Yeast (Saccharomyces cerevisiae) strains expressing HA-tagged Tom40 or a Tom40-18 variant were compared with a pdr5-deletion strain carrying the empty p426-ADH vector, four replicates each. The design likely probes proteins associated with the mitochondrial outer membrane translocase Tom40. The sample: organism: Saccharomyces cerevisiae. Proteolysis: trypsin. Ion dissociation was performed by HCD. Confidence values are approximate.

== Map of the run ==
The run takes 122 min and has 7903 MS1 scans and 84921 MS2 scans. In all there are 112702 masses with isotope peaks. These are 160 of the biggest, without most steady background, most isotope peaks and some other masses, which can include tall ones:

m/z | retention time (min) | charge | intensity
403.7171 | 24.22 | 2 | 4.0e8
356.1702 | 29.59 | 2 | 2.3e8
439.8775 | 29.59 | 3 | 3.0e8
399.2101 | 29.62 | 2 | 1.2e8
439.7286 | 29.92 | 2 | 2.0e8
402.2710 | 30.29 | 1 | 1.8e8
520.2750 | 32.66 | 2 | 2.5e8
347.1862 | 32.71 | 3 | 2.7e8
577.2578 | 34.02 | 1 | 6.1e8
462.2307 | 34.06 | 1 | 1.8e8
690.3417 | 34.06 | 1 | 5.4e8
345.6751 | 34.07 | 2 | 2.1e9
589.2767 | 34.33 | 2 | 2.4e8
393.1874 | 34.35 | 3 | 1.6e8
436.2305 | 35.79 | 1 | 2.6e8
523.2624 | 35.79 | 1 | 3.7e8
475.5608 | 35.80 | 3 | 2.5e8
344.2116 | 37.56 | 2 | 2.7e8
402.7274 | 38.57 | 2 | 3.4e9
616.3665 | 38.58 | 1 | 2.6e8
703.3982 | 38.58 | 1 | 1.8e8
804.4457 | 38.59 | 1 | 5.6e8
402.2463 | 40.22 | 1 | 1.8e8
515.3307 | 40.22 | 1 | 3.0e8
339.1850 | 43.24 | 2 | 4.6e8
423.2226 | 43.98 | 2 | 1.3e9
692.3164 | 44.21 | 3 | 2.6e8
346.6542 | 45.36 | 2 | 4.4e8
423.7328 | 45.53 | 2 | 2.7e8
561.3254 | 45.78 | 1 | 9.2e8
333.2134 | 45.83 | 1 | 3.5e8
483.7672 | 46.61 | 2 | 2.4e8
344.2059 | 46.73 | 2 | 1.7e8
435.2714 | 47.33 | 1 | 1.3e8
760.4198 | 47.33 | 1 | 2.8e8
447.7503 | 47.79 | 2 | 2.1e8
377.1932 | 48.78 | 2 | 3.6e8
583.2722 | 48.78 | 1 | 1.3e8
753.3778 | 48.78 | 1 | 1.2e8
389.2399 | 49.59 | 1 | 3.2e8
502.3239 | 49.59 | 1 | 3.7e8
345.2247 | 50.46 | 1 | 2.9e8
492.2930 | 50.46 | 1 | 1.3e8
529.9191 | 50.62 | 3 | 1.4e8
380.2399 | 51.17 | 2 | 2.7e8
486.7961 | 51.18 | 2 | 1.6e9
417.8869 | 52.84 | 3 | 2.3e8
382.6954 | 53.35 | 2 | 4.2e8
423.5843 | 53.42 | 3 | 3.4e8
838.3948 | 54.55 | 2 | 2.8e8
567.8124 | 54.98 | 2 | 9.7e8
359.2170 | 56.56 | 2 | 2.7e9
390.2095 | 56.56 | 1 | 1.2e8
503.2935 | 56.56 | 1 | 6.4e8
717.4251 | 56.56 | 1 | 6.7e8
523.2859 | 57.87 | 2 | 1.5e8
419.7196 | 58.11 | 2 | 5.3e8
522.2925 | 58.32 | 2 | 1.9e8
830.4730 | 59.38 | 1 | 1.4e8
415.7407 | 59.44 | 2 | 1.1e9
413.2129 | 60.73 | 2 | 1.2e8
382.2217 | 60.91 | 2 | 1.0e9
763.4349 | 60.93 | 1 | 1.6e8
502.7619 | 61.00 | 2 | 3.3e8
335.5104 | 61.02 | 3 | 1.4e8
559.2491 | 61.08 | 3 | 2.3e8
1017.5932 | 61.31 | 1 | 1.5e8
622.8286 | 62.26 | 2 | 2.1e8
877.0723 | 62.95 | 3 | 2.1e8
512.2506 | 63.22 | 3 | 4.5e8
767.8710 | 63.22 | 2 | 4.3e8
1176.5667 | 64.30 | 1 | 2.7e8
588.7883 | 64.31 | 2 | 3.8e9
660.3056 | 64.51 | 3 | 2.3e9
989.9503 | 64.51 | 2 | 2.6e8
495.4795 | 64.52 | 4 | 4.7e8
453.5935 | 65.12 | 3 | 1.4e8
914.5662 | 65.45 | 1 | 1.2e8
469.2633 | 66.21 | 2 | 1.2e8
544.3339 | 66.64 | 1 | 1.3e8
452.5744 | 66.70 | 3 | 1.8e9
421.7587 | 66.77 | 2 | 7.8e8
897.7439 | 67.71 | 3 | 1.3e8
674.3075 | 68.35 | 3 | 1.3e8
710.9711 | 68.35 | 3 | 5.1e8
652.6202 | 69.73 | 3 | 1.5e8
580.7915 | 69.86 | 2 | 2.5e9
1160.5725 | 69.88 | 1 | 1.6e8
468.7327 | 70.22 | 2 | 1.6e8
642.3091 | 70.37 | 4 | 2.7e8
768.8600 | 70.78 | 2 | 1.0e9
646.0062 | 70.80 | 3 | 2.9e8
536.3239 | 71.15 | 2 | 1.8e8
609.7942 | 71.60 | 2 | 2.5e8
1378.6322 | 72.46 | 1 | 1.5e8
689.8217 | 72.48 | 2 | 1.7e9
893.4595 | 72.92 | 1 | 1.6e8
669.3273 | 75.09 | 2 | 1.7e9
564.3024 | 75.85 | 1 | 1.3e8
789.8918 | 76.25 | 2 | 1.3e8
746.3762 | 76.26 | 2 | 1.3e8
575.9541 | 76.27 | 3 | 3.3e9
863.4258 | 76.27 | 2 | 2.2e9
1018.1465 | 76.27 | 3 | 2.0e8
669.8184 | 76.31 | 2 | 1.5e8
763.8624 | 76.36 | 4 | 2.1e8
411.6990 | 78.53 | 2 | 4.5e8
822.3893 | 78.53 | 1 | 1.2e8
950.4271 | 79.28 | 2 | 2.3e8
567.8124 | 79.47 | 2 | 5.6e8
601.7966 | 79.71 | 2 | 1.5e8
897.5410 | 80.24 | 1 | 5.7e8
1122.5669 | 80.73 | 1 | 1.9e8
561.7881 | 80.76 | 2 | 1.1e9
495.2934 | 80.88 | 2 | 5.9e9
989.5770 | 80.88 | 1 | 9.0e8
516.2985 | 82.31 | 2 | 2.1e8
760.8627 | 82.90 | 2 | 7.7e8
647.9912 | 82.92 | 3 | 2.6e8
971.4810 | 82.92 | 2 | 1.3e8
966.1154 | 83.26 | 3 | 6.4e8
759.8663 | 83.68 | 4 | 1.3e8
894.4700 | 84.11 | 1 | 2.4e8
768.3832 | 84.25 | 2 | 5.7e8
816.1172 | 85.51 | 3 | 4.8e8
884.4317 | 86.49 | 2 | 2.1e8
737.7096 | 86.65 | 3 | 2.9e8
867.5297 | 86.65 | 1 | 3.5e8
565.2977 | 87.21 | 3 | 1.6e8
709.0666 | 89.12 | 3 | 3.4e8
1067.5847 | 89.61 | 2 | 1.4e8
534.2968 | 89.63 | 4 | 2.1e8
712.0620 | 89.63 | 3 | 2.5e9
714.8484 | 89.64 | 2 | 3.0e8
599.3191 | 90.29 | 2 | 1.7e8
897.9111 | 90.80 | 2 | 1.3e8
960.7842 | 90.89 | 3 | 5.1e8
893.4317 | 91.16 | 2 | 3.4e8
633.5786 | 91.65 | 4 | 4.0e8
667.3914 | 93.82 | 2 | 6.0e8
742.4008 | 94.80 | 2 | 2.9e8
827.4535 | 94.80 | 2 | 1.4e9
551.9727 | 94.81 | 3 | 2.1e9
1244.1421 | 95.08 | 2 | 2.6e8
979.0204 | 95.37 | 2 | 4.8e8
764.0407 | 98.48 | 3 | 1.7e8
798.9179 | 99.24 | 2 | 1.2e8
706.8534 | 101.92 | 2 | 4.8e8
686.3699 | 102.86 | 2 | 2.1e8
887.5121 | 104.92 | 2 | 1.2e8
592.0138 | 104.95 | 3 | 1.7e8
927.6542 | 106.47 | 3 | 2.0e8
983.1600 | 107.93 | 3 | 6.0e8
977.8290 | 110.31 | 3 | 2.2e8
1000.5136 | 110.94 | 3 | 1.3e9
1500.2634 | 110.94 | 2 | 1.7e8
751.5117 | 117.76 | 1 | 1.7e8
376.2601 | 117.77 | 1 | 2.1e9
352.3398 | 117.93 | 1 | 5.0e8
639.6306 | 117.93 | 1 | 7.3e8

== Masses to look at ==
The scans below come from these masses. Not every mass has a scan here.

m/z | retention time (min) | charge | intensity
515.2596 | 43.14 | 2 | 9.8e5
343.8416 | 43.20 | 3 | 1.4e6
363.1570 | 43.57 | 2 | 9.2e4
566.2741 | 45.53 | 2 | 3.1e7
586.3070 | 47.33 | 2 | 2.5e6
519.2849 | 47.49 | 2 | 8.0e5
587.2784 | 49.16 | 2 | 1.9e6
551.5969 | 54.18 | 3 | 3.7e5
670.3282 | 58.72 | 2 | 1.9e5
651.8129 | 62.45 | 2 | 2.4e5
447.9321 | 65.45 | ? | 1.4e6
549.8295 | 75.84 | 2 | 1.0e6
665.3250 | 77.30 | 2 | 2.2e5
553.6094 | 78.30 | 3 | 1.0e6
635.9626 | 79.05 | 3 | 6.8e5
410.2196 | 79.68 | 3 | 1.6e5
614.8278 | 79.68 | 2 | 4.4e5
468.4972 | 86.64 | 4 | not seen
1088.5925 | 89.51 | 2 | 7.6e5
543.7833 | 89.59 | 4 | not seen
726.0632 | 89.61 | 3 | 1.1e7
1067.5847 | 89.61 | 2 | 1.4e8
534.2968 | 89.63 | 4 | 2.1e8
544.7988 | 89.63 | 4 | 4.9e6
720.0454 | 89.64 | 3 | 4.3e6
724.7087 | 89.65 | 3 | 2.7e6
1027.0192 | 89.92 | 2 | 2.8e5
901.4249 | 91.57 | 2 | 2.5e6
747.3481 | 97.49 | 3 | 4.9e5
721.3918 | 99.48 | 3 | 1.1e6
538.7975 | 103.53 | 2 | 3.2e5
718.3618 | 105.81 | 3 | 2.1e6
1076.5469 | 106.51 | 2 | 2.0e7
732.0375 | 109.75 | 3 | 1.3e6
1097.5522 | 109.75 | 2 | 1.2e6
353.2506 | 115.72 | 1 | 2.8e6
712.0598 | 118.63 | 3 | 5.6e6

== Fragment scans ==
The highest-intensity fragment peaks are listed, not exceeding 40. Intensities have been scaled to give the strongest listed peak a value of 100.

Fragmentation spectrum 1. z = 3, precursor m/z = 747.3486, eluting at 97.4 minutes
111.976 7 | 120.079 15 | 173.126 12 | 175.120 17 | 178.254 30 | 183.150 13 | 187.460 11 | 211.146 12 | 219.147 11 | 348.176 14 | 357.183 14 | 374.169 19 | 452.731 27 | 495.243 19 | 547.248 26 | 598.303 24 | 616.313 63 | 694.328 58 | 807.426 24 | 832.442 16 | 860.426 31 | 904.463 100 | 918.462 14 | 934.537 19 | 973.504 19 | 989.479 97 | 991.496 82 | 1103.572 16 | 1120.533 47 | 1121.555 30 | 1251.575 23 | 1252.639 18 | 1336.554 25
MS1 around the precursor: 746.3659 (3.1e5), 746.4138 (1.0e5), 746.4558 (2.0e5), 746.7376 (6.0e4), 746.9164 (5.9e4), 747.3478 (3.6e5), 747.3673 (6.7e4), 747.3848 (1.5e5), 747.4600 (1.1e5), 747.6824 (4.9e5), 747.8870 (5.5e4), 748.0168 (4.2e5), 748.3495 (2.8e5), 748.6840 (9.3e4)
Fragment ions:
ion	m/z
imm(F)	120.08
y1	175.12
int. PL-28	183.15
int. PL	211.15
b7-18(2+)	348.18
b7(2+)	357.18
y7(2+)	452.73
b9(2+)	495.24
y4	547.25
b6-18	598.30
b6	616.31
y5	694.33
a8	832.44
b8	860.43
y7	904.46
b9	989.48
y8	991.50
y9	1120.53
y10	1251.58
Best hit: RGSDLSPFEMESPLFEENR
Assignment confidence: 99%

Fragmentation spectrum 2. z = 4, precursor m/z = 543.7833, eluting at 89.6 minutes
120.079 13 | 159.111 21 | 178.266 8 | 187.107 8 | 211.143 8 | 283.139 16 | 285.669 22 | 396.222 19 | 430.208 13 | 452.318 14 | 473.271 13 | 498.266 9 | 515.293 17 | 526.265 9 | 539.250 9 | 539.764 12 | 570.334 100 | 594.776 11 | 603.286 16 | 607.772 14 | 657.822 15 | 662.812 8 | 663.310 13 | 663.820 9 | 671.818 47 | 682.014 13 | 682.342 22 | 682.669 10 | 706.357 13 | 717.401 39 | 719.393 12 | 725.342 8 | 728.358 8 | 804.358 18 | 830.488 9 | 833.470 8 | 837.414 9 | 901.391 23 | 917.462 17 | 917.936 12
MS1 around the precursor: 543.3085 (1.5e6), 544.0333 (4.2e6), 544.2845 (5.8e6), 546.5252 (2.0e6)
Fragment ions:
ion	m/z
imm(F)	120.08
int. PI	211.14
int. PAN	283.14
y5(2+)	285.67
int. PANL	396.22
int. FPAN	430.21
b4	452.32
y5	570.33
b11-17(2+)	594.78
b11(2+)	603.29
b12-18(2+)	662.81
b12-17(2+)	663.31
b12(2+)	671.82
y18(3+)	682.01
y18(3+) 13C	682.34
y6	717.40
b13(2+)	728.36
y14(2+)	804.36
y7	830.49
Best hit: KPILISAAEEDHIFPANLR and a calcium ion in place of two protons (+37.947 Da), position not fixed by the fragments
Assignment confidence: 40%

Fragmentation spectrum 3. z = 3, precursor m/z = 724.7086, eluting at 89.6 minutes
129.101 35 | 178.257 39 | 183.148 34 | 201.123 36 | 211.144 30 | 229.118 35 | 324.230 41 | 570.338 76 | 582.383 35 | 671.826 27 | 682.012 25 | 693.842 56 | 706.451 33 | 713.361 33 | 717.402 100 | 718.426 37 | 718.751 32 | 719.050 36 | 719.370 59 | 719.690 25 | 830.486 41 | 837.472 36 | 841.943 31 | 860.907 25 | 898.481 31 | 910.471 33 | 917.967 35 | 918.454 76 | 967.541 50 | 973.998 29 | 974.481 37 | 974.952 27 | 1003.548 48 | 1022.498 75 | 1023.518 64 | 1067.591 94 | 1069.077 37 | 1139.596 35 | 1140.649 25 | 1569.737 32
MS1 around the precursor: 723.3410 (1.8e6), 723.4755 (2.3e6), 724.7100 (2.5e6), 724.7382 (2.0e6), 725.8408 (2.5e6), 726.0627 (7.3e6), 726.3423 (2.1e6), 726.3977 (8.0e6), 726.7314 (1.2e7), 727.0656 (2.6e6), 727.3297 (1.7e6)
Fragment ions: nothing assigned
Best hit: unknown

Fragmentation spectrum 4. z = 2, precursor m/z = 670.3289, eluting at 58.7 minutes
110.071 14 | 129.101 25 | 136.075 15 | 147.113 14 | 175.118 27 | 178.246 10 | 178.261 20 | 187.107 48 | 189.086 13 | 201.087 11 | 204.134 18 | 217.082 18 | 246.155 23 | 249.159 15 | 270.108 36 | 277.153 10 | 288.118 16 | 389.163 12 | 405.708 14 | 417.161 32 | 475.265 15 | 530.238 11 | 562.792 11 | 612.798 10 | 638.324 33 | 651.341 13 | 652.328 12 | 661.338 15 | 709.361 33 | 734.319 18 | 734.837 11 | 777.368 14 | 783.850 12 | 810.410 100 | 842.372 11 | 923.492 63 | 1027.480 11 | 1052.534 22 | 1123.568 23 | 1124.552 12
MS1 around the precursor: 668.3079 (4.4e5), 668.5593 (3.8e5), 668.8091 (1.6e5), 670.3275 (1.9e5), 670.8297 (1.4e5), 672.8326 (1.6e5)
Fragment ions:
ion	m/z
imm(Y)	136.08
y1	175.12
a2	189.09
int. AE	201.09
b2	217.08
b3-18	270.11
b3	288.12
a4	389.16
y7(2+)	405.71
b4	417.16
y4	475.27
y5	638.32
y6	709.36
y7	810.41
y8	923.49
y9	1052.53
y10	1123.57
Best hit: DTAEITAYGKDR
Assignment confidence: 99%

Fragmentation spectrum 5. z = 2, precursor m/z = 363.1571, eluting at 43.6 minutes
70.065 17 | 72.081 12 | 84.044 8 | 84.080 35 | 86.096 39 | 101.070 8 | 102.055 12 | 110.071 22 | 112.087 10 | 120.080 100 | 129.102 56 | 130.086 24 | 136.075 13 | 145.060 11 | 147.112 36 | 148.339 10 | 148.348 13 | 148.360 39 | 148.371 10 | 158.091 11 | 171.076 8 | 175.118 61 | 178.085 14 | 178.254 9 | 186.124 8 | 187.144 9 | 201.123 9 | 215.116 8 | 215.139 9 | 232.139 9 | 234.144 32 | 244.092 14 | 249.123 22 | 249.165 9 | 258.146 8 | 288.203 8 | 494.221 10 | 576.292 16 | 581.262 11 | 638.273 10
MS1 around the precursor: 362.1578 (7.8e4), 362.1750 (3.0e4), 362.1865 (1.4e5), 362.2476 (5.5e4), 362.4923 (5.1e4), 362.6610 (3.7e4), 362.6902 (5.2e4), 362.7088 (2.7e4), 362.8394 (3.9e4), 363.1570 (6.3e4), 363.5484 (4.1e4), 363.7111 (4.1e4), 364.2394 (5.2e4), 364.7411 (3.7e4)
Fragment ions:
ion	m/z
imm(R-17)	112.09
b2	145.06
y1-17	158.09
y1	175.12
y2-17	215.12
y2	232.14
y4	494.22
y6	638.27
Best hit: SGSMMGR
Assignment confidence: 95%

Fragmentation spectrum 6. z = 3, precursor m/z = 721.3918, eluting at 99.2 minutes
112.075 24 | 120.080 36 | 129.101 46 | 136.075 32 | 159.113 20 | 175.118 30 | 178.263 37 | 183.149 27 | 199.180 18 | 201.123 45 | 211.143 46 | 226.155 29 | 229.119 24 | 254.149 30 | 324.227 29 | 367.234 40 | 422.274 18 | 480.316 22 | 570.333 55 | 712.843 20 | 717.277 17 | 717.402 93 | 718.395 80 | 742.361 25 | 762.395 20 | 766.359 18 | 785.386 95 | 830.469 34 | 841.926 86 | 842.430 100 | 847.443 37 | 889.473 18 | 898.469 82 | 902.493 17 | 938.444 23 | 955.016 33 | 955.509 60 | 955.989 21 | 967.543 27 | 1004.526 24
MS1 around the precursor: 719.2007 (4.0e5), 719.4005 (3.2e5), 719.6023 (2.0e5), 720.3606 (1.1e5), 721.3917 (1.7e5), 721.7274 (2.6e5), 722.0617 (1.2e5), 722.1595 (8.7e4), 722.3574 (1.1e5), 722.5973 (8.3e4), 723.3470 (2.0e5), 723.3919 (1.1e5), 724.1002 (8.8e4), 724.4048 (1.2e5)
Fragment ions:
ion	m/z
imm(F)	120.08
a1	129.10
y1	175.12
int. PI-28	183.15
int. IS	201.12
int. PI	211.14
a2	226.16
b2	254.15
int. PIL	324.23
b3	367.23
b4	480.32
y5	570.33
y6	717.40
y14(2+)	785.39
y15(2+)	841.93
y15(2+) 13C	842.43
y16(2+)	898.47
y17(2+)	955.02
y8	967.54
Best hit: K(+27.99)PILISAAEEDHIFPANLR
Assignment confidence: 40%

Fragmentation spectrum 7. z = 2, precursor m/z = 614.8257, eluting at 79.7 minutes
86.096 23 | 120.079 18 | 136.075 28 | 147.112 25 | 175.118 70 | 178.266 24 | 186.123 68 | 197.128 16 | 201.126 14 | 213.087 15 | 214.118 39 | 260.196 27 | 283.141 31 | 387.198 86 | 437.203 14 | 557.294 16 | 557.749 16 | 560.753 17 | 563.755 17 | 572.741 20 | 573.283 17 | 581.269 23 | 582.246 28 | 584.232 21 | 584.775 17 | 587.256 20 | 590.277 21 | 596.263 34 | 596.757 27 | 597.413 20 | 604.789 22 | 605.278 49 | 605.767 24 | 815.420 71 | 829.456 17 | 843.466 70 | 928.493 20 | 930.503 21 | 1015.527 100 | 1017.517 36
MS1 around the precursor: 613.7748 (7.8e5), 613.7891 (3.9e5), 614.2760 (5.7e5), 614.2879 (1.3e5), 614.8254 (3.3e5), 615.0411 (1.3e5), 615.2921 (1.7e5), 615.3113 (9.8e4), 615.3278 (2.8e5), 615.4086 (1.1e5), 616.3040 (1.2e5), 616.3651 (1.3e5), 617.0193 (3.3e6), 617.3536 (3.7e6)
Fragment ions:
ion	m/z
imm(L/I)	86.10
imm(F)	120.08
y1	175.12
a2	186.12
b2	214.12
b3-18	283.14
y4	573.28
y6	815.42
y7	928.49
y8	1015.53
Best hit: NVSILENFHR
Assignment confidence: 98%

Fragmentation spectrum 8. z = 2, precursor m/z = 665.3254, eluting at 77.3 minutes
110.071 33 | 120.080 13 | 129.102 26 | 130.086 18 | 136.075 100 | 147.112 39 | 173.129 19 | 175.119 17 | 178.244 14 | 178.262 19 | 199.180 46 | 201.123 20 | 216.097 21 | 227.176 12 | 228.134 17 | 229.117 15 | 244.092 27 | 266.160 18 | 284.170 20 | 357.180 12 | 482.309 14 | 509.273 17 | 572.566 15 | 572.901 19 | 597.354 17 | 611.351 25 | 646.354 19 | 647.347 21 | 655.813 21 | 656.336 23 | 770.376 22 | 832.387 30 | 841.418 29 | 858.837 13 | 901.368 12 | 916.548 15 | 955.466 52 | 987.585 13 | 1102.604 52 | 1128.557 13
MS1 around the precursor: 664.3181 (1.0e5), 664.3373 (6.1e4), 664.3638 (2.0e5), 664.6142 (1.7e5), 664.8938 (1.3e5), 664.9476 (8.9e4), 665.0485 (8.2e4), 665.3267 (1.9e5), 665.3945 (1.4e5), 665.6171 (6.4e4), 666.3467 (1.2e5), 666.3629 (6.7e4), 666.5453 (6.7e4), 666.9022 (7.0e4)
Fragment ions:
ion	m/z
imm(F)	120.08
y1-18	129.10
y1-17	130.09
y1	147.11
b3-18	244.09
b4-18	357.18
y4	509.27
y5	656.34
y6	770.38
y7	841.42
y8	955.47
Best hit: SSSINANFSFQK
Assignment confidence: 99%

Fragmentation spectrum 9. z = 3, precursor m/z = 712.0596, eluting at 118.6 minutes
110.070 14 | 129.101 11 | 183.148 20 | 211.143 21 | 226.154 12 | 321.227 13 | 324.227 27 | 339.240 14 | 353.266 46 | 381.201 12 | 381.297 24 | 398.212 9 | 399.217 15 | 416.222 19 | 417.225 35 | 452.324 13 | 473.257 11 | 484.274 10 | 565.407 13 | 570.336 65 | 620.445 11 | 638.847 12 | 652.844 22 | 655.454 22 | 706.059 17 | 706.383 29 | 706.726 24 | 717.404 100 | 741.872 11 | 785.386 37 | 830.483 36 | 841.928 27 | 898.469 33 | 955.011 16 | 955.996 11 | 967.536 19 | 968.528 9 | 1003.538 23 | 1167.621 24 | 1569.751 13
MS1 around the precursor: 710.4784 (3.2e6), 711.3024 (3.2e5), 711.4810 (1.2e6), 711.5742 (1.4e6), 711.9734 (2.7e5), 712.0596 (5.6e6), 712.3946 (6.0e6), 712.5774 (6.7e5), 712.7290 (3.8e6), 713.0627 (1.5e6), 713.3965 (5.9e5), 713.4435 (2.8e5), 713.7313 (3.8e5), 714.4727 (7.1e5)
Fragment ions:
ion	m/z
imm(H)	110.07
int. PI-28	183.15
int. PI	211.14
b2	226.15
b3-18	321.23
int. PIL	324.23
b3	339.24
b4	452.32
y8(2+)	484.27
b5	565.41
y5	570.34
b12(2+)	652.84
precursor-18(3+)	706.06
precursor-17(3+)	706.38
y6	717.40
y13(2+)	741.87
y14(2+)	785.39
y7	830.48
y15(2+)	841.93
y16(2+)	898.47
y17(2+)	955.01
y8	967.54
y18(2+)	1003.54
b11	1167.62
y14	1569.75
Best hit: KPILISAAEEDHIFPANLR
Assignment confidence: 99%

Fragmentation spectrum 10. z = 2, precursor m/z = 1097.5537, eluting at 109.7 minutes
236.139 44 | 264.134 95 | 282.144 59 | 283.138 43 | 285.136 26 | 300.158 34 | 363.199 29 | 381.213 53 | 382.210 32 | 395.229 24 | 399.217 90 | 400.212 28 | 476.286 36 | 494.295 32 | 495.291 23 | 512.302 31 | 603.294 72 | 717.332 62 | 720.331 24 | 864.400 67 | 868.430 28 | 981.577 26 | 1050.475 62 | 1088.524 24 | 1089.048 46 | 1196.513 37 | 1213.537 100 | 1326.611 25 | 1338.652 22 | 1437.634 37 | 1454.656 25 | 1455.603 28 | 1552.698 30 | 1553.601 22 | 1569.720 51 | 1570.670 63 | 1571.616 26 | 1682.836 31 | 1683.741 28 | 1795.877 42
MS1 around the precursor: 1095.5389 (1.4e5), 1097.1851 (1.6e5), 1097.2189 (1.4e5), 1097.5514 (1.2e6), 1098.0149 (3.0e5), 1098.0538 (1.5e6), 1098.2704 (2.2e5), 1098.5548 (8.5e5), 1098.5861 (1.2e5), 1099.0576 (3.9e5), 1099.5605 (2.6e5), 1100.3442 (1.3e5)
Fragment ions:
ion	m/z
b2-18	282.14
int. HF	285.14
b2	300.16
b3-18	381.21
b3	399.22
b4-18	494.30
b4-17	495.29
b4	512.30
y5	603.29
y6	717.33
y7	864.40
b8	981.58
y8	1050.48
precursor-17(2+)	1089.05
y9-17	1196.51
y9	1213.54
y10	1326.61
y11-17	1437.63
y12-17	1552.70
y12	1569.72
y14	1795.88
Best hit: EK(+42.01)VLLDQIYWFNHFSNV
Assignment confidence: 85%

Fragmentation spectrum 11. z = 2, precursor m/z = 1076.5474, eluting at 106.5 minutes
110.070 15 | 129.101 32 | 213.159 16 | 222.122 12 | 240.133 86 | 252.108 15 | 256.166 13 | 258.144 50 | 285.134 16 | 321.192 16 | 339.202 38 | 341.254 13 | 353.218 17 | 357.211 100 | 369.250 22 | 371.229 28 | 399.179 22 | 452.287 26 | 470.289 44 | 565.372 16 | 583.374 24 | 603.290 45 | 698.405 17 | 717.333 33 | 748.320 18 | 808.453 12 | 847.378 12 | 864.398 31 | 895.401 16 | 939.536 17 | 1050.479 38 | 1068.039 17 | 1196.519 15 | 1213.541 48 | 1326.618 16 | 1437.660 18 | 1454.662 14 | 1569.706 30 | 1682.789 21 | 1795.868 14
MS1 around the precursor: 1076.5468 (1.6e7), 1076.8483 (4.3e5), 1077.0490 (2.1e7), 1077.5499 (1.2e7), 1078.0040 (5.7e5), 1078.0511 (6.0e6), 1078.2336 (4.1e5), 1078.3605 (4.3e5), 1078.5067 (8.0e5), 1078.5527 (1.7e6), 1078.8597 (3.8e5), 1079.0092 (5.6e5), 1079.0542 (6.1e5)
Relative to scan 10, this peptide measures about 42.01 Da lighter. The peaks in common include that scan's y5, y6, y7, y8, y9, y10, y12 and y14. Shifted by that mass: that scan's b2 to 258.14, b3 to 357.21, b4 to 470.29.
Fragment ions:
ion	m/z
imm(H)	110.07
int. VL	213.16
b2-18	240.13
int. NH	252.11
b2	258.14
int. HF	285.13
b3-18	339.20
int. KVL	341.25
b3	357.21
int. FNH	399.18
b4-18	452.29
b4	470.29
b5-18	565.37
b5	583.37
y5	603.29
b6	698.41
y6	717.33
b7-18	808.45
y7-17	847.38
y7	864.40
b8	939.54
y8	1050.48
precursor-17(2+)	1068.04
y9-17	1196.52
y9	1213.54
y10	1326.62
y11-17	1437.66
y11	1454.66
y12	1569.71
y13	1682.79
y14	1795.87
Best hit: EKVLLDQIYWFNHFSNV
Assignment confidence: 99%

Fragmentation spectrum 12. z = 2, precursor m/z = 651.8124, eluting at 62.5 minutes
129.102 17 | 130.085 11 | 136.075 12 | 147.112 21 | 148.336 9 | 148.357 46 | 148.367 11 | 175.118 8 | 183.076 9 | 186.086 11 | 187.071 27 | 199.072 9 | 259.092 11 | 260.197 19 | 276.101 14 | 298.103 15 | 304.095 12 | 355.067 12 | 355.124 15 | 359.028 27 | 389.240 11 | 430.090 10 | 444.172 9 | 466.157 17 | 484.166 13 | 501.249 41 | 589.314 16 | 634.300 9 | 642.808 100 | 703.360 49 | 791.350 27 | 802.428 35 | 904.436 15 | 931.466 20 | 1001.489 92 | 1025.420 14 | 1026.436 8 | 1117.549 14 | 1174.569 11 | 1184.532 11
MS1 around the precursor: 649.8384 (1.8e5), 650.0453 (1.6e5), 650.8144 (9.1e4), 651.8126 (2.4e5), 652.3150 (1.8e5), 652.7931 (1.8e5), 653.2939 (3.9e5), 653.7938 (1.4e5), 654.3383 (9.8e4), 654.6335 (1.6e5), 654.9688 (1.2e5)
Fragment ions:
ion	m/z
y1-18	129.10
y1-17	130.09
y1	147.11
b2	186.09
int. GE	187.07
int. EE	259.09
y2	260.20
b4-17	355.12
y3	389.24
int. NAEE	444.17
b5-17	484.17
y4-17	501.25
y5	589.31
precursor-18(2+)	642.81
y6	703.36
y7	802.43
y8	931.47
b10-18	1025.42
y10	1117.55
y11	1174.57
Best hit: QGGEEVNAEELK
Assignment confidence: 99%

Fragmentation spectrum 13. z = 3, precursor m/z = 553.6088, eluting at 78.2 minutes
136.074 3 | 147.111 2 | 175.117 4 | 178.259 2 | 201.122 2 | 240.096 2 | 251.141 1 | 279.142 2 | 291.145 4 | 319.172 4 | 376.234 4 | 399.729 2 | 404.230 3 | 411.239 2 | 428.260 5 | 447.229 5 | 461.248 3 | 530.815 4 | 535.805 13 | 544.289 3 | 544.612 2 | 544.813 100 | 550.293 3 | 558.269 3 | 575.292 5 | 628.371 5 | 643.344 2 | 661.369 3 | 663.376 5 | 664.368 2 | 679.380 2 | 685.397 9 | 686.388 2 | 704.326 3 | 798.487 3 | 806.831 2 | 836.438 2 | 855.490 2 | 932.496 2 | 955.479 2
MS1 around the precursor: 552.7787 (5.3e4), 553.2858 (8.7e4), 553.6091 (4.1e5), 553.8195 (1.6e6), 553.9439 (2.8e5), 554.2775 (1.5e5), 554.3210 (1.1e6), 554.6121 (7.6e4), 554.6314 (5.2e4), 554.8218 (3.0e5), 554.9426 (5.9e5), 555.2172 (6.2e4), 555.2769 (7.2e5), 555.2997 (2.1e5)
Fragment ions:
ion	m/z
imm(Y)	136.07
y1	175.12
a2	201.12
y5-18(2+)	279.14
y3	319.17
y4	447.23
b4-18	461.25
b5	550.29
y5	575.29
b6	663.38
y6	704.33
b8	955.48
Best hit: LDIHAIYEEQQGSR
Assignment confidence: 99%

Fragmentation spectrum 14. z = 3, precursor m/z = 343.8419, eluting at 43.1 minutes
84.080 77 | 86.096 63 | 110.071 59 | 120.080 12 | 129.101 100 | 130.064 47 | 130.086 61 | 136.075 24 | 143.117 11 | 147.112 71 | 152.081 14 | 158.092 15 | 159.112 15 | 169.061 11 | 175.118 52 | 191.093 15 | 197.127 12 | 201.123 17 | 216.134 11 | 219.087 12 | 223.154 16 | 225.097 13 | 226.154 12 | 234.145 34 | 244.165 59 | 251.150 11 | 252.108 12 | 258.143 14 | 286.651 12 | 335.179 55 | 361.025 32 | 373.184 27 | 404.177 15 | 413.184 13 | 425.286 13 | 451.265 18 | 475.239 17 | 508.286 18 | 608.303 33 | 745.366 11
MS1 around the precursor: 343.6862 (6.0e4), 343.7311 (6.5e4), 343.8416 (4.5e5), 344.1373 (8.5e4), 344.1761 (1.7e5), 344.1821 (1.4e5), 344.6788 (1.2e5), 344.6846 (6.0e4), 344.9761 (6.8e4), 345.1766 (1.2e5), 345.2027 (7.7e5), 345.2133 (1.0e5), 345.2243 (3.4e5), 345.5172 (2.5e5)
Fragment ions:
ion	m/z
imm(K-17)	84.08
imm(H)	110.07
y1-18	129.10
y1-17	130.09
a2	143.12
y1	147.11
y2-18	216.13
y2	234.15
y6(2+)	373.18
y5	608.30
y6	745.37
Best hit: VANHSWTSK
Assignment confidence: 99%

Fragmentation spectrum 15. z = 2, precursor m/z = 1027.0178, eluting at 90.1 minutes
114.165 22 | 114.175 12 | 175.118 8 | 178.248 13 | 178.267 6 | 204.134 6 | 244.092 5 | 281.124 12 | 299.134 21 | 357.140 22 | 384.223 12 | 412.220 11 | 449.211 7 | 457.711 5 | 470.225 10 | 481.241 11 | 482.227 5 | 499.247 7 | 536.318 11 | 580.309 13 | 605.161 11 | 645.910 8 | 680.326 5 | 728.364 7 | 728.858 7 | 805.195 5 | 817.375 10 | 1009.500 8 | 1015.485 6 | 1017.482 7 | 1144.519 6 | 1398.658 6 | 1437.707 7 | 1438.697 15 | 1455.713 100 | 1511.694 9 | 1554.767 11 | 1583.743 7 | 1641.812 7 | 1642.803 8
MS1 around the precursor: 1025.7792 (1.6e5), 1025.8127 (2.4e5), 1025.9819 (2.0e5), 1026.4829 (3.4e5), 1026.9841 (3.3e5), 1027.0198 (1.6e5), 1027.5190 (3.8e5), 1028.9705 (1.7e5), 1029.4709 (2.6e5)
Fragment ions:
ion	m/z
y1	175.12
b3-18	281.12
b3	299.13
a4	384.22
b4	412.22
b5-18	481.24
b5-17	482.23
b5	499.25
b6-18	580.31
y6	680.33
y13(2+)	728.36
y7	817.38
y10	1144.52
y13-18	1437.71
y13-17	1438.70
y13	1455.71
y14	1554.77
y15	1641.81
y15 13C	1642.80
Best hit: PSNISVPTINNVHTSESTR
Assignment confidence: 90%

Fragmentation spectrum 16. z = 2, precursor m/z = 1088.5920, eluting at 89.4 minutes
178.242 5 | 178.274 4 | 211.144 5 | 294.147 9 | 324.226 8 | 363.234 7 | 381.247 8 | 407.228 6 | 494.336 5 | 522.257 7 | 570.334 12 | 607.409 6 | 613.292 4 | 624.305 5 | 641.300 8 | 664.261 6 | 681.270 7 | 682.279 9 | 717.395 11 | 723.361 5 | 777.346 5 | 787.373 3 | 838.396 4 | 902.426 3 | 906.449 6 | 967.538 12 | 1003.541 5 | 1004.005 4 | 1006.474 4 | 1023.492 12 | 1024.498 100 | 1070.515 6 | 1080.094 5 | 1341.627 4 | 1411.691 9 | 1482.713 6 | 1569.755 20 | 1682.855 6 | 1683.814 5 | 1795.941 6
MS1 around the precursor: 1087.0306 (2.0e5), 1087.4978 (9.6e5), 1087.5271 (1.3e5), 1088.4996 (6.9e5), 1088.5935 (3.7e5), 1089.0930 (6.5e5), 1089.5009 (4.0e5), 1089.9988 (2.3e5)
Fragment ions:
ion	m/z
int. PIL	324.23
b3-18	363.23
b3	381.25
b4	494.34
y5	570.33
b5	607.41
y6	717.40
y8	967.54
y18(2+)	1003.54
precursor-17(2+)	1080.09
y12	1411.69
y13	1482.71
y14	1569.76
y15	1682.86
y16	1795.94
Best hit: (+42.01)-KPILISAAEEDHIFPANLR
Assignment confidence: 50%
Competing matches: K(+42.01)PILISAAEEDHIFPANLR (40%)

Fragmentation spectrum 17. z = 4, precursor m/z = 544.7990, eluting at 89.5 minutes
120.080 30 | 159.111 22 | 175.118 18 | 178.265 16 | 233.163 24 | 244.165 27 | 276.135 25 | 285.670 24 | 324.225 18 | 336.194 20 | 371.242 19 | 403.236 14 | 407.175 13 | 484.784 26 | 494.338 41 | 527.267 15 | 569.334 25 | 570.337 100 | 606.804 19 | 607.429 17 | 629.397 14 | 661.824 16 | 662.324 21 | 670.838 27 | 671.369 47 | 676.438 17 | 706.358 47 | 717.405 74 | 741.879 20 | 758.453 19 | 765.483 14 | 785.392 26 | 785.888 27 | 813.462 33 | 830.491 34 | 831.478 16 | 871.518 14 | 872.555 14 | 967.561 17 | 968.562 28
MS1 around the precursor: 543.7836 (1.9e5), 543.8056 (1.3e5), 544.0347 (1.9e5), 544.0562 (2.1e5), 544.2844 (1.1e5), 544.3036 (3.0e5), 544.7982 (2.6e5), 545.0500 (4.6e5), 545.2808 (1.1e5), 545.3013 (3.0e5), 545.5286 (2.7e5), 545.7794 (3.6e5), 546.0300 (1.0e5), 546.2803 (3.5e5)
Against scan 9, the neutral mass is about 42.01 Da heavier. The peaks in common include that scan's y5, y6, y7, y13(2+) and y14(2+). Moved by the same mass: scan 9's b4 to 494.34, b5 to 607.43.
Fragment ions:
ion	m/z
imm(F)	120.08
y1	175.12
y5(2+)	285.67
b4	494.34
y5	570.34
b5	607.43
y11-18(2+)	661.82
y11-17(2+)	662.32
y11(2+)	670.84
b6-18	676.44
y12(2+)	706.36
y6	717.41
y13(2+)	741.88
b7	765.48
y14(2+)	785.39
y14(2+) 13C	785.89
y7-17	813.46
y7	830.49
y8	967.56
Best hit: (+42.01)-KPILISAAEEDHIFPANLR
Assignment confidence: 70%

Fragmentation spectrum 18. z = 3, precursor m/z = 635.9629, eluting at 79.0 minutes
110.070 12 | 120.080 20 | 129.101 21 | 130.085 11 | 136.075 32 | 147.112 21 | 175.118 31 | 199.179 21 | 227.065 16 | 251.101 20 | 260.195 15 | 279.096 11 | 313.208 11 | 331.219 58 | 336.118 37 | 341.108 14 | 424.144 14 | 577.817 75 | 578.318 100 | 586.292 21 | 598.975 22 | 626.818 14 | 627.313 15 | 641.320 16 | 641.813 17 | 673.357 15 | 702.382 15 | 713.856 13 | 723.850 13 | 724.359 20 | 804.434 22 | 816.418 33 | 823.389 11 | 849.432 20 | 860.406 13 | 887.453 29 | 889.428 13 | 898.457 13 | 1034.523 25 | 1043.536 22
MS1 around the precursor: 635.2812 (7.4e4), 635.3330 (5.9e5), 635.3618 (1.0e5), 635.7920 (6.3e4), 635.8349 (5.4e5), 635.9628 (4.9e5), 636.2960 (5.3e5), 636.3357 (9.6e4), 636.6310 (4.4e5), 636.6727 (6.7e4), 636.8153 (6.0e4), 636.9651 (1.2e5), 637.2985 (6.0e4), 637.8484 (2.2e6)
Fragment ions:
ion	m/z
imm(H)	110.07
imm(F)	120.08
y1-18	129.10
y1-17	130.09
y1	147.11
b2-18	227.07
y2	260.20
b3-18	341.11
y10(2+)	586.29
y11-18(2+)	641.32
y11-17(2+)	641.81
y6	702.38
y12(2+)	723.85
y12(2+) 13C	724.36
y7	816.42
y8	887.45
y9	1034.52
Best hit: EDNTFQHFANDNNVLK
Assignment confidence: 99%

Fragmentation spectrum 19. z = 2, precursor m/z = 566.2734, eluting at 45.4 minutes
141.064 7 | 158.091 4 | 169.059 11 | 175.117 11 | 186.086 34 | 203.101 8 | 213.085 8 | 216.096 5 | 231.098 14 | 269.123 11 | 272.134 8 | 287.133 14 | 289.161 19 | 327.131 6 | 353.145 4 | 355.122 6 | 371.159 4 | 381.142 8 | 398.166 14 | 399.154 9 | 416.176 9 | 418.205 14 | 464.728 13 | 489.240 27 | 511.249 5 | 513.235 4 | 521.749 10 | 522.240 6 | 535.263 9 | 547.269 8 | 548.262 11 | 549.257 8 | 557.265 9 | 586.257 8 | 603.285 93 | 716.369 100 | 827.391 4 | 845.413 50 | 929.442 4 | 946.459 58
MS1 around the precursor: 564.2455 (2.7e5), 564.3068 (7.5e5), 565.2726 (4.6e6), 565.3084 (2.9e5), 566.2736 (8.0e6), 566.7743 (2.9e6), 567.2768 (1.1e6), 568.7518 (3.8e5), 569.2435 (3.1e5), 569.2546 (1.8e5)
Fragment ions:
ion	m/z
a2	158.09
b2-17	169.06
y1	175.12
b2	186.09
int. TE-28	203.10
int. TE-18	213.09
int. NT	216.10
int. TE	231.10
b3-18	269.12
y2-17	272.13
b3	287.13
y2	289.16
b4-18	398.17
b4-17	399.15
b4	416.18
y3	418.21
y8-18(2+)	464.73
y4	489.24
b5-18	511.25
y9-18(2+)	521.75
y9-17(2+)	522.24
precursor-18(2+)	557.27
y5-17	586.26
y5	603.29
y6	716.37
y7-18	827.39
y7	845.41
y8-17	929.44
y8	946.46
Best hit: ANTEINAENR
Assignment confidence: 99%

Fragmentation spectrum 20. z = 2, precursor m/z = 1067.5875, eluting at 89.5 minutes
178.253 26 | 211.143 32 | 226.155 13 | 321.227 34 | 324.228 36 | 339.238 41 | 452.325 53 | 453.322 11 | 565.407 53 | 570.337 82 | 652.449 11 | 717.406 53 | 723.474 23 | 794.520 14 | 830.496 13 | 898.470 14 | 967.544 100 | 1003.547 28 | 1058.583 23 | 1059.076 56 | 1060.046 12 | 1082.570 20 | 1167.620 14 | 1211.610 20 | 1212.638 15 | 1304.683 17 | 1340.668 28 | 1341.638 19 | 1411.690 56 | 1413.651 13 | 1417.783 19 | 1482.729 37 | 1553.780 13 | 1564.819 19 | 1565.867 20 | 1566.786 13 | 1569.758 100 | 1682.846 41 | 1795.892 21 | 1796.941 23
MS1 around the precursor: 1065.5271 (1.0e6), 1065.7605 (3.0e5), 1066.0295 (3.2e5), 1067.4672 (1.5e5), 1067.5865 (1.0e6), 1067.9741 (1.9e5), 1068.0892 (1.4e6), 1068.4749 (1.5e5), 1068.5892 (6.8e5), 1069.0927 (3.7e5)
Same neutral mass as scan 9, at another charge, but 29 min earlier. Shared peaks include scan 9's b11, y5, y6, y7, y8, y14, y16(2+) and y18(2+).
Fragment ions:
ion	m/z
int. PI	211.14
b2	226.16
b3-18	321.23
int. PIL	324.23
b3	339.24
b4	452.33
b5	565.41
y5	570.34
b6	652.45
y6	717.41
b7	723.47
b8	794.52
y7	830.50
y16(2+)	898.47
y8	967.54
y18(2+)	1003.55
precursor-18(2+)	1058.58
precursor-17(2+)	1059.08
y9	1082.57
b11	1167.62
y10	1211.61
b12	1304.68
y11	1340.67
y12	1411.69
b13	1417.78
y13	1482.73
b14	1564.82
y14	1569.76
y15	1682.85
Best hit: KPILISAAEEDHIFPANLR
Assignment confidence: 99%

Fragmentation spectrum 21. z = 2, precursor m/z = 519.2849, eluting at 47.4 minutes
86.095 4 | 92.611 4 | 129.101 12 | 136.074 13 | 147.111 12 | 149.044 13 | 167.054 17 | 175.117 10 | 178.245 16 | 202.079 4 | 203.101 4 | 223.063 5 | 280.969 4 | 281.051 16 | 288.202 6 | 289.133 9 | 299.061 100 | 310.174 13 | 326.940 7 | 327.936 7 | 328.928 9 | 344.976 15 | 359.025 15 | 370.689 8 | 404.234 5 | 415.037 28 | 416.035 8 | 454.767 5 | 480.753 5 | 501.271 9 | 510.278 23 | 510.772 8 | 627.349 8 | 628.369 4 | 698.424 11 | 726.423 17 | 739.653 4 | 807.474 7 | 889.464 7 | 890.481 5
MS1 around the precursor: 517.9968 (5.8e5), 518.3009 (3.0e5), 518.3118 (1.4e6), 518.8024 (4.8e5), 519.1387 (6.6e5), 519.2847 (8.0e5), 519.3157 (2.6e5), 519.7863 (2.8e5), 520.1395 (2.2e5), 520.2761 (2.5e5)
Fragment ions: nothing assigned
Best hit: unknown

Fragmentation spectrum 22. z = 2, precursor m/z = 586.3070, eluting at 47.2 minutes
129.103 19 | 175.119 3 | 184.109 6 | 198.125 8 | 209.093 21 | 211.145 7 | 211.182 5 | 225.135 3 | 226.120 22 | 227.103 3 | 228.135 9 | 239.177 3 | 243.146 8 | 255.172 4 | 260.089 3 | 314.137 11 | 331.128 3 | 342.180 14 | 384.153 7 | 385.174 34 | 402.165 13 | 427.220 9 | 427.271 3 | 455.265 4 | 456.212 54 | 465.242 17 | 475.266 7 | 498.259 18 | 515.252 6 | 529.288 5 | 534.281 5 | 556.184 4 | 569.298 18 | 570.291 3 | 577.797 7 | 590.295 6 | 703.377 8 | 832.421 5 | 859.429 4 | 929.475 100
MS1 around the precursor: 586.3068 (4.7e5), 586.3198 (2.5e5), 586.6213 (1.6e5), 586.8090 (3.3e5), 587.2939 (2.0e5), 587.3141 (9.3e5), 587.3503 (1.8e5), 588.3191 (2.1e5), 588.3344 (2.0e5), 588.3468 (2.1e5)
Fragment ions:
ion	m/z
y1	175.12
b2-18	225.14
b2-17	226.12
b2	243.15
y9(2+)	465.24
y5	475.27
y10(2+)	529.29
precursor-17(2+)	577.80
y6	590.30
y7	703.38
y8	832.42
y9	929.48
Best hit: NKPEIDAATGR
Assignment confidence: 99%

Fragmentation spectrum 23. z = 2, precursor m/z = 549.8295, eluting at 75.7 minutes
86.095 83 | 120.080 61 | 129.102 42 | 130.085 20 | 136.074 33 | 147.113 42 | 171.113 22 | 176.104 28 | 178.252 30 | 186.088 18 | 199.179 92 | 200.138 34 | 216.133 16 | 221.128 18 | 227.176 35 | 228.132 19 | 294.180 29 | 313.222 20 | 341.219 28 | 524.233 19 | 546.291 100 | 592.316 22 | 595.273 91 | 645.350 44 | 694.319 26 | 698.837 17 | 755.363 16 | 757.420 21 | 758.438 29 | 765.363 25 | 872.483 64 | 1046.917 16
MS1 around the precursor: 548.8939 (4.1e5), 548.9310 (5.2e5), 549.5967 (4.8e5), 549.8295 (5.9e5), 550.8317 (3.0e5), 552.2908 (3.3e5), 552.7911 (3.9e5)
Fragment ions:
ion	m/z
imm(L/I)	86.10
y1-18	129.10
y1-17	130.09
y1	147.11
a2	199.18
int. IN-28	200.14
y2-18	216.13
b2	227.18
int. IN	228.13
a3	313.22
b3	341.22
y5	546.29
y6	645.35
y7	758.44
y8	872.48
Best hit: LINIVPNTSK
Assignment confidence: 99%

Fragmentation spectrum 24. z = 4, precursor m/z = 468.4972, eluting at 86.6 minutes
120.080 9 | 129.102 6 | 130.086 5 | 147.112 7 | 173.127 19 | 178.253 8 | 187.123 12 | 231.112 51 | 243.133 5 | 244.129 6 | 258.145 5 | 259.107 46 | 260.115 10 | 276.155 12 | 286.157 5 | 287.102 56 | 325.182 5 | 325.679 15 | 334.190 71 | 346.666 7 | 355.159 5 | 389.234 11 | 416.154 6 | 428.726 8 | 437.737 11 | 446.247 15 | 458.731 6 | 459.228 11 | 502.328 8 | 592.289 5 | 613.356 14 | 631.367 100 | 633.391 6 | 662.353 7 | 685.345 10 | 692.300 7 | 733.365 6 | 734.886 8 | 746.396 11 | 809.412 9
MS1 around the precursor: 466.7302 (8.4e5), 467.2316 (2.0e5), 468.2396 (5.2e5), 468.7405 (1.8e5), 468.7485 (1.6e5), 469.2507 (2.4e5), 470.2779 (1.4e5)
Fragment ions: nothing assigned
Best hit: no peptide assigned

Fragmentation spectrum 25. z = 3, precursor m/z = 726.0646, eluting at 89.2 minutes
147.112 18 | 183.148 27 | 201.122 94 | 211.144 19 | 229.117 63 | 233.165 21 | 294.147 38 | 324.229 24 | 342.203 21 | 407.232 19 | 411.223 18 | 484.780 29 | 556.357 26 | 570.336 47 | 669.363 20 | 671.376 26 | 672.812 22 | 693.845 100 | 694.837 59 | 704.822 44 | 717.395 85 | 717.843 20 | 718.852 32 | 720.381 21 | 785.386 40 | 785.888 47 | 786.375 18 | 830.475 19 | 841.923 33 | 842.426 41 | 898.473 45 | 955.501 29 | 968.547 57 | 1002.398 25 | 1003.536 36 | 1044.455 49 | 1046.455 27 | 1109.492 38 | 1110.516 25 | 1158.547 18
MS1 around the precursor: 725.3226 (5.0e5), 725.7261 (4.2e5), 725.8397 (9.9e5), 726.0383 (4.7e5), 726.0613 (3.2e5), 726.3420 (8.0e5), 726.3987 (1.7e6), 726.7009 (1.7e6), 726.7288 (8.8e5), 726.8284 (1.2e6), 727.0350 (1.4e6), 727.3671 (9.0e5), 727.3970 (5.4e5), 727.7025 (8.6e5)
Fragment ions:
ion	m/z
int. PIL	324.23
y7-17(2+)	407.23
y5	570.34
y18(3+)	669.36
y6	717.40
precursor-17(3+)	720.38
y14(2+)	785.39
y14(2+) 13C	785.89
y7	830.48
y15(2+)	841.92
y15(2+) 13C	842.43
y16(2+)	898.47
y18(2+)	1003.54
Best hit: (+42.01)-KPILISAAEEDHIFPANLR
Assignment confidence: 20%
Competing matches: K(+42.01)PILISAAEEDHIFPANLR (20%)

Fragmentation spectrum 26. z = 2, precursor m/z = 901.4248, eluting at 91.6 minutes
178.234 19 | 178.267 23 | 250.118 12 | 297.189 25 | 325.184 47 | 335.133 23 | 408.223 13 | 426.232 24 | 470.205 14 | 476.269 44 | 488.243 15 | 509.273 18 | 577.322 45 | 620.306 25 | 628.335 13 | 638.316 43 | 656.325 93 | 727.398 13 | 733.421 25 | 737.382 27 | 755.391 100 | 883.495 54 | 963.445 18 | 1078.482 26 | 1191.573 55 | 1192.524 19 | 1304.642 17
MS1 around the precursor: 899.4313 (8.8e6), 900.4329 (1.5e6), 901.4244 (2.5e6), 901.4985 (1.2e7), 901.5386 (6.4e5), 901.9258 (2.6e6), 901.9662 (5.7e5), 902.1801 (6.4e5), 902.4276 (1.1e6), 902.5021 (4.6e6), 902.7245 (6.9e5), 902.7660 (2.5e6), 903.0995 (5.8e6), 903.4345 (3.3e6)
Fragment ions:
ion	m/z
b3	335.13
y8	963.45
y9	1078.48
y10	1191.57
y11	1304.64
Best hit: GYNYILDC[+71.0371]TDSPLTR
Assignment confidence: 90%

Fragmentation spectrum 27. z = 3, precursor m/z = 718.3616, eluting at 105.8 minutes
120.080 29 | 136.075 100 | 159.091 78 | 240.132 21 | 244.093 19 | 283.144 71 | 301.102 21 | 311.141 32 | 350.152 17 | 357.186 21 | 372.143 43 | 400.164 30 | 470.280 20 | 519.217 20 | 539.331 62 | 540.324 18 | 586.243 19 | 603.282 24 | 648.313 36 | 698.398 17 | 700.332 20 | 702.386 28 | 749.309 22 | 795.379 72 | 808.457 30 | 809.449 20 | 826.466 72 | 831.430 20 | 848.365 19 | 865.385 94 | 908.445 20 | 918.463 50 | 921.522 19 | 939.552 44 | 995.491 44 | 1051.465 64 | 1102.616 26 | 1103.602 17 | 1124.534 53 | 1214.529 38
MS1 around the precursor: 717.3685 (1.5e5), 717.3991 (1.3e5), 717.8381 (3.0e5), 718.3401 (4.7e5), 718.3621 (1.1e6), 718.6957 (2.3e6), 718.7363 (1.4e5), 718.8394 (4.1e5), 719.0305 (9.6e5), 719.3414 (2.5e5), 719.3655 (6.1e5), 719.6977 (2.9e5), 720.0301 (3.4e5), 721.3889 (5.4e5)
Relative to scan 11, this peptide measures about 0.98 Da heavier. Recurring here: that scan's b8. Shifted by that mass: scan 11's y7 to 865.39, y8 to 1051.47, y9 to 1214.53.
Fragment ions:
ion	m/z
imm(F)	120.08
imm(Y)	136.08
imm(W)	159.09
b2-18	240.13
int. DQ	244.09
int. YW	350.15
int. FN(+0.98)H	400.16
b8(2+)	470.28
int. WFN(+0.98)H	586.24
b7-18	808.46
b7-17	809.45
b7	826.47
y7-17	848.37
y7	865.39
b8	939.55
y8	1051.47
b9	1102.62
y9	1214.53
Best hit: EKVLLDQIYWFN(+0.98)HFSNV
Assignment confidence: 60%
Competing matches: EKVLLDQIYWFNHFSN(+0.98)V (30%)

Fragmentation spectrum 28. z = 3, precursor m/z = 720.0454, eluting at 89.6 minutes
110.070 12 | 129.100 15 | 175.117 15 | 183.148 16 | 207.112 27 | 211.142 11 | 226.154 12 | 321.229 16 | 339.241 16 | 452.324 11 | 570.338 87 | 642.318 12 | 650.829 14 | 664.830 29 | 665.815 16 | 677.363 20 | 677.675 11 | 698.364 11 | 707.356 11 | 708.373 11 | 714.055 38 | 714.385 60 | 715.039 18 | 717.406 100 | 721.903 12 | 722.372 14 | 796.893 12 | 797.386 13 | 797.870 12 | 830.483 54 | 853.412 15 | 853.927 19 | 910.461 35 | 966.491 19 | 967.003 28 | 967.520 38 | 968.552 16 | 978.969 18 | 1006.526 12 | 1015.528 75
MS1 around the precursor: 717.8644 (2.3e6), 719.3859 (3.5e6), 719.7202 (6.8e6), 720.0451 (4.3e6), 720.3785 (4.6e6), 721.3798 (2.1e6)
Fragment ions:
ion	m/z
imm(H)	110.07
y1	175.12
b2	226.15
b3-18	321.23
b3	339.24
b4	452.32
y5	570.34
b12(2+)	664.83
precursor-18(3+)	714.06
precursor-18(3+) 13C	714.39
y6	717.41
y7	830.48
y16(2+)	910.46
y17(2+)	967.00
y18-18(2+)	1006.53
y18(2+)	1015.53
Best hit: KPILISAAEEDHIFPANLR plus an aluminium ion in place of three protons (+23.958 Da), site not determined
Assignment confidence: 40%

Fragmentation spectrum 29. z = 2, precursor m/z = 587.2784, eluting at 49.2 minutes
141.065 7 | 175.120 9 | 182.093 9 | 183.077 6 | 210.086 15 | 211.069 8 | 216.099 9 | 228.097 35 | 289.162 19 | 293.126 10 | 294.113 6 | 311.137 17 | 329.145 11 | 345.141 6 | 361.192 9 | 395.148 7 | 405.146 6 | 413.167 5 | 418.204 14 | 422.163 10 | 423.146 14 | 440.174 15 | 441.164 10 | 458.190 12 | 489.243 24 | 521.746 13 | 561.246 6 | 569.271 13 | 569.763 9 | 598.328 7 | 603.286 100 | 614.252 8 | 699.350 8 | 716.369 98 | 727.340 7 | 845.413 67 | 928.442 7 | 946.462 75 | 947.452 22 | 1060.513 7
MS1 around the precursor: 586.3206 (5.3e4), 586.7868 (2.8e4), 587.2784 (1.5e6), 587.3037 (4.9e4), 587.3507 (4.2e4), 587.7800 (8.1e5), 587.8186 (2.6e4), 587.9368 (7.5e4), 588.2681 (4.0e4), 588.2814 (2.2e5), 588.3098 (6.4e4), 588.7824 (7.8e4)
Compared with scan 19, the neutral mass is about 42.01 Da heavier. Recurring here: scan 19's y1, y2, y3, y4, y5, y6, y7 and y8. Moved by the same mass: that scan's b2 to 228.10, b3 to 329.15, b4 to 458.19.
Fragment ions:
ion	m/z
y1	175.12
b2-18	210.09
b2-17	211.07
int. NT	216.10
b2	228.10
y2	289.16
b3-18	311.14
b3	329.15
int. NTE	345.14
y3	418.20
b4-18	440.17
b4-17	441.16
b4	458.19
y4	489.24
y9-18(2+)	521.75
y5	603.29
y6-17	699.35
y6	716.37
y7	845.41
y8-18	928.44
y8	946.46
y9	1060.51
Best hit: (+42.01)-ANTEINAENR
Assignment confidence: 80%

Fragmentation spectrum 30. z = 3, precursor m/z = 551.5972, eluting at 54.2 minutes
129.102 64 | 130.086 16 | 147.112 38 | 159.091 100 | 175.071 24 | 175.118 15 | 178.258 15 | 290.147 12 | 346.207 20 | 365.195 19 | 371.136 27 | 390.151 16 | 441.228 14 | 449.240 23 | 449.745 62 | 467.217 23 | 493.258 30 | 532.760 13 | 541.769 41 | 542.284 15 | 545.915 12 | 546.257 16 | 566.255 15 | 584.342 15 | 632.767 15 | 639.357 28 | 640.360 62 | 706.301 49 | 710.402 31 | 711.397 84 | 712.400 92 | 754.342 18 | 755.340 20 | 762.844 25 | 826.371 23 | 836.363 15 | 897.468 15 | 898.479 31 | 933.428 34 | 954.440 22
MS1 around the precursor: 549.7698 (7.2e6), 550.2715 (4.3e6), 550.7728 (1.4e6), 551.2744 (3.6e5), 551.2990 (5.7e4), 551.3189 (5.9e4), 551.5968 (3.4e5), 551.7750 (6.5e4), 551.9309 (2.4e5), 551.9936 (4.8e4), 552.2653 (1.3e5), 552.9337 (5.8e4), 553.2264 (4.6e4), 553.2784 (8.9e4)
Fragment ions:
ion	m/z
y1	175.12
y2	290.15
y8(2+)	467.22
y10-18(2+)	566.26
y11(2+)	632.77
y12(2+)	706.30
y13(2+)	762.84
y8	933.43
Best hit: KLFDESPSSDKEDR
Assignment confidence: 99%

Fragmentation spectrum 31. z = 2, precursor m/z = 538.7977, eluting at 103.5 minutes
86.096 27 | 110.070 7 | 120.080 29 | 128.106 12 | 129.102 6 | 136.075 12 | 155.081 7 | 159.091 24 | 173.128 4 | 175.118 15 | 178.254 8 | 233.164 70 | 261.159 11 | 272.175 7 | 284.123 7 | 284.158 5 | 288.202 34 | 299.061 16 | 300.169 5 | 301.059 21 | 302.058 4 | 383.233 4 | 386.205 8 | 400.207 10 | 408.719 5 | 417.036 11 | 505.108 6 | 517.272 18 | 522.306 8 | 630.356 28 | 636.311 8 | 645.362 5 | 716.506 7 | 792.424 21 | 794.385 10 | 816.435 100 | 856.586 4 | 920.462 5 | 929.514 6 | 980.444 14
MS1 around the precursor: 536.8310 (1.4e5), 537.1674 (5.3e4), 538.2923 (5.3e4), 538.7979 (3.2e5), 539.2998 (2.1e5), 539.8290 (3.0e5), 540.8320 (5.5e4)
Fragment ions:
ion	m/z
imm(L/I)	86.10
imm(F)	120.08
imm(W)	159.09
y1	175.12
a2	233.16
b2	261.16
int. IW-28	272.18
y2	288.20
int. IW	300.17
y3-17	386.21
y6-17(2+)	400.21
y6(2+)	408.72
y4	517.27
y5	630.36
y6	816.44
y7	929.51
Best hit: FIWLNDLR
Assignment confidence: 99%

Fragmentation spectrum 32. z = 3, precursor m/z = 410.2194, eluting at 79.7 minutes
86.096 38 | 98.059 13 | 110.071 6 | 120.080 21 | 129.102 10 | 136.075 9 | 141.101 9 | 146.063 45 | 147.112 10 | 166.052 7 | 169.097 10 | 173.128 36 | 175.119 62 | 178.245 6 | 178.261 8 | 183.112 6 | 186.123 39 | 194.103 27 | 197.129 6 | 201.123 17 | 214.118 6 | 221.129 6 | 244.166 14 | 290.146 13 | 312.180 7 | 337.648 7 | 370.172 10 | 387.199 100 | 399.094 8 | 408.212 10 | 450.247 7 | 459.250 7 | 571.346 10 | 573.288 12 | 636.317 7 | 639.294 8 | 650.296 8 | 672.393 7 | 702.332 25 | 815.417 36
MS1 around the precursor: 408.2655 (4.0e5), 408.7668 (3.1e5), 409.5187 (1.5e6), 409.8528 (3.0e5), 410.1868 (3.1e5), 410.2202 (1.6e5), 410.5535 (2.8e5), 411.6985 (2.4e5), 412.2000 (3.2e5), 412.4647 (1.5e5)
The same neutral mass as scan 7, at another charge and at about the same time. The peaks in common include scan 7's b2, y1, y4 and y6.
Fragment ions:
ion	m/z
imm(L/I)	86.10
imm(H)	110.07
imm(F)	120.08
y1	175.12
a2	186.12
b2	214.12
y2	312.18
y6(2+)	408.21
y3	459.25
y4	573.29
y5	702.33
y6	815.42
Best hit: NVSILENFHR
Assignment confidence: 99%

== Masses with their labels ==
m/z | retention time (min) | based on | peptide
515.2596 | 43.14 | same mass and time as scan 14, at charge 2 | VANHSWTSK
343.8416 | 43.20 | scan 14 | VANHSWTSK
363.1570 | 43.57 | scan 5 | SGSMMGR
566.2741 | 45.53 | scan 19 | ANTEINAENR
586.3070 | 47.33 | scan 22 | NKPEIDAATGR
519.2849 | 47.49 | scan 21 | not assigned
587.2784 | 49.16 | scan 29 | (+42.01)-ANTEINAENR (uncertain)
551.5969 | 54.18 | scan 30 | KLFDESPSSDKEDR
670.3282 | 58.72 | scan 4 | DTAEITAYGKDR
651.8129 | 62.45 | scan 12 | QGGEEVNAEELK
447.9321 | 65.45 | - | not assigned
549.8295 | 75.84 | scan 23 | LINIVPNTSK
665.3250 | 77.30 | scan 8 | SSSINANFSFQK
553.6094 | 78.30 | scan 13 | LDIHAIYEEQQGSR
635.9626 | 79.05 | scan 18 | EDNTFQHFANDNNVLK
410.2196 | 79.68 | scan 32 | NVSILENFHR
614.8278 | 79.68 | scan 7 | NVSILENFHR
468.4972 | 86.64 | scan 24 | not assigned
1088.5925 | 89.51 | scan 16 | (+42.01)-KPILISAAEEDHIFPANLR (site uncertain)
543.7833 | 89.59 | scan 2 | KPILISAAEEDHIFPANLR with a calcium ion in place of two protons (+37.947 Da) (unlocalised) (only a guess)
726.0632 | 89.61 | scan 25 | (+42.01)-KPILISAAEEDHIFPANLR (only a guess)
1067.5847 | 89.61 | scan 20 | KPILISAAEEDHIFPANLR
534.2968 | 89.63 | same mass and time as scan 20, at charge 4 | KPILISAAEEDHIFPANLR
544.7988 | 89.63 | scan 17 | (+42.01)-KPILISAAEEDHIFPANLR (uncertain)
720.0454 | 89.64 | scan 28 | KPILISAAEEDHIFPANLR + an aluminium ion in place of three protons (+23.958 Da) (site open) (only a guess)
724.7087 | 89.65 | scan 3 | not assigned
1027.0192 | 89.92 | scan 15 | PSNISVPTINNVHTSESTR
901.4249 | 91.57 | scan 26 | GYNYILDC[+71.0371]TDSPLTR
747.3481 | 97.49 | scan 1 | RGSDLSPFEMESPLFEENR
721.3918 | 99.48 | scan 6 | K(+27.99)PILISAAEEDHIFPANLR (only a guess)
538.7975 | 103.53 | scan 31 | FIWLNDLR
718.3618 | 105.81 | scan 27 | EKVLLDQIYWFN(+0.98)HFSNV (site uncertain)
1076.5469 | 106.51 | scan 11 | EKVLLDQIYWFNHFSNV
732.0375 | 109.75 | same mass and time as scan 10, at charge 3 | EK(+42.01)VLLDQIYWFNHFSNV
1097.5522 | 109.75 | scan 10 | EK(+42.01)VLLDQIYWFNHFSNV
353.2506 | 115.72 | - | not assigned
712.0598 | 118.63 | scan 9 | KPILISAAEEDHIFPANLR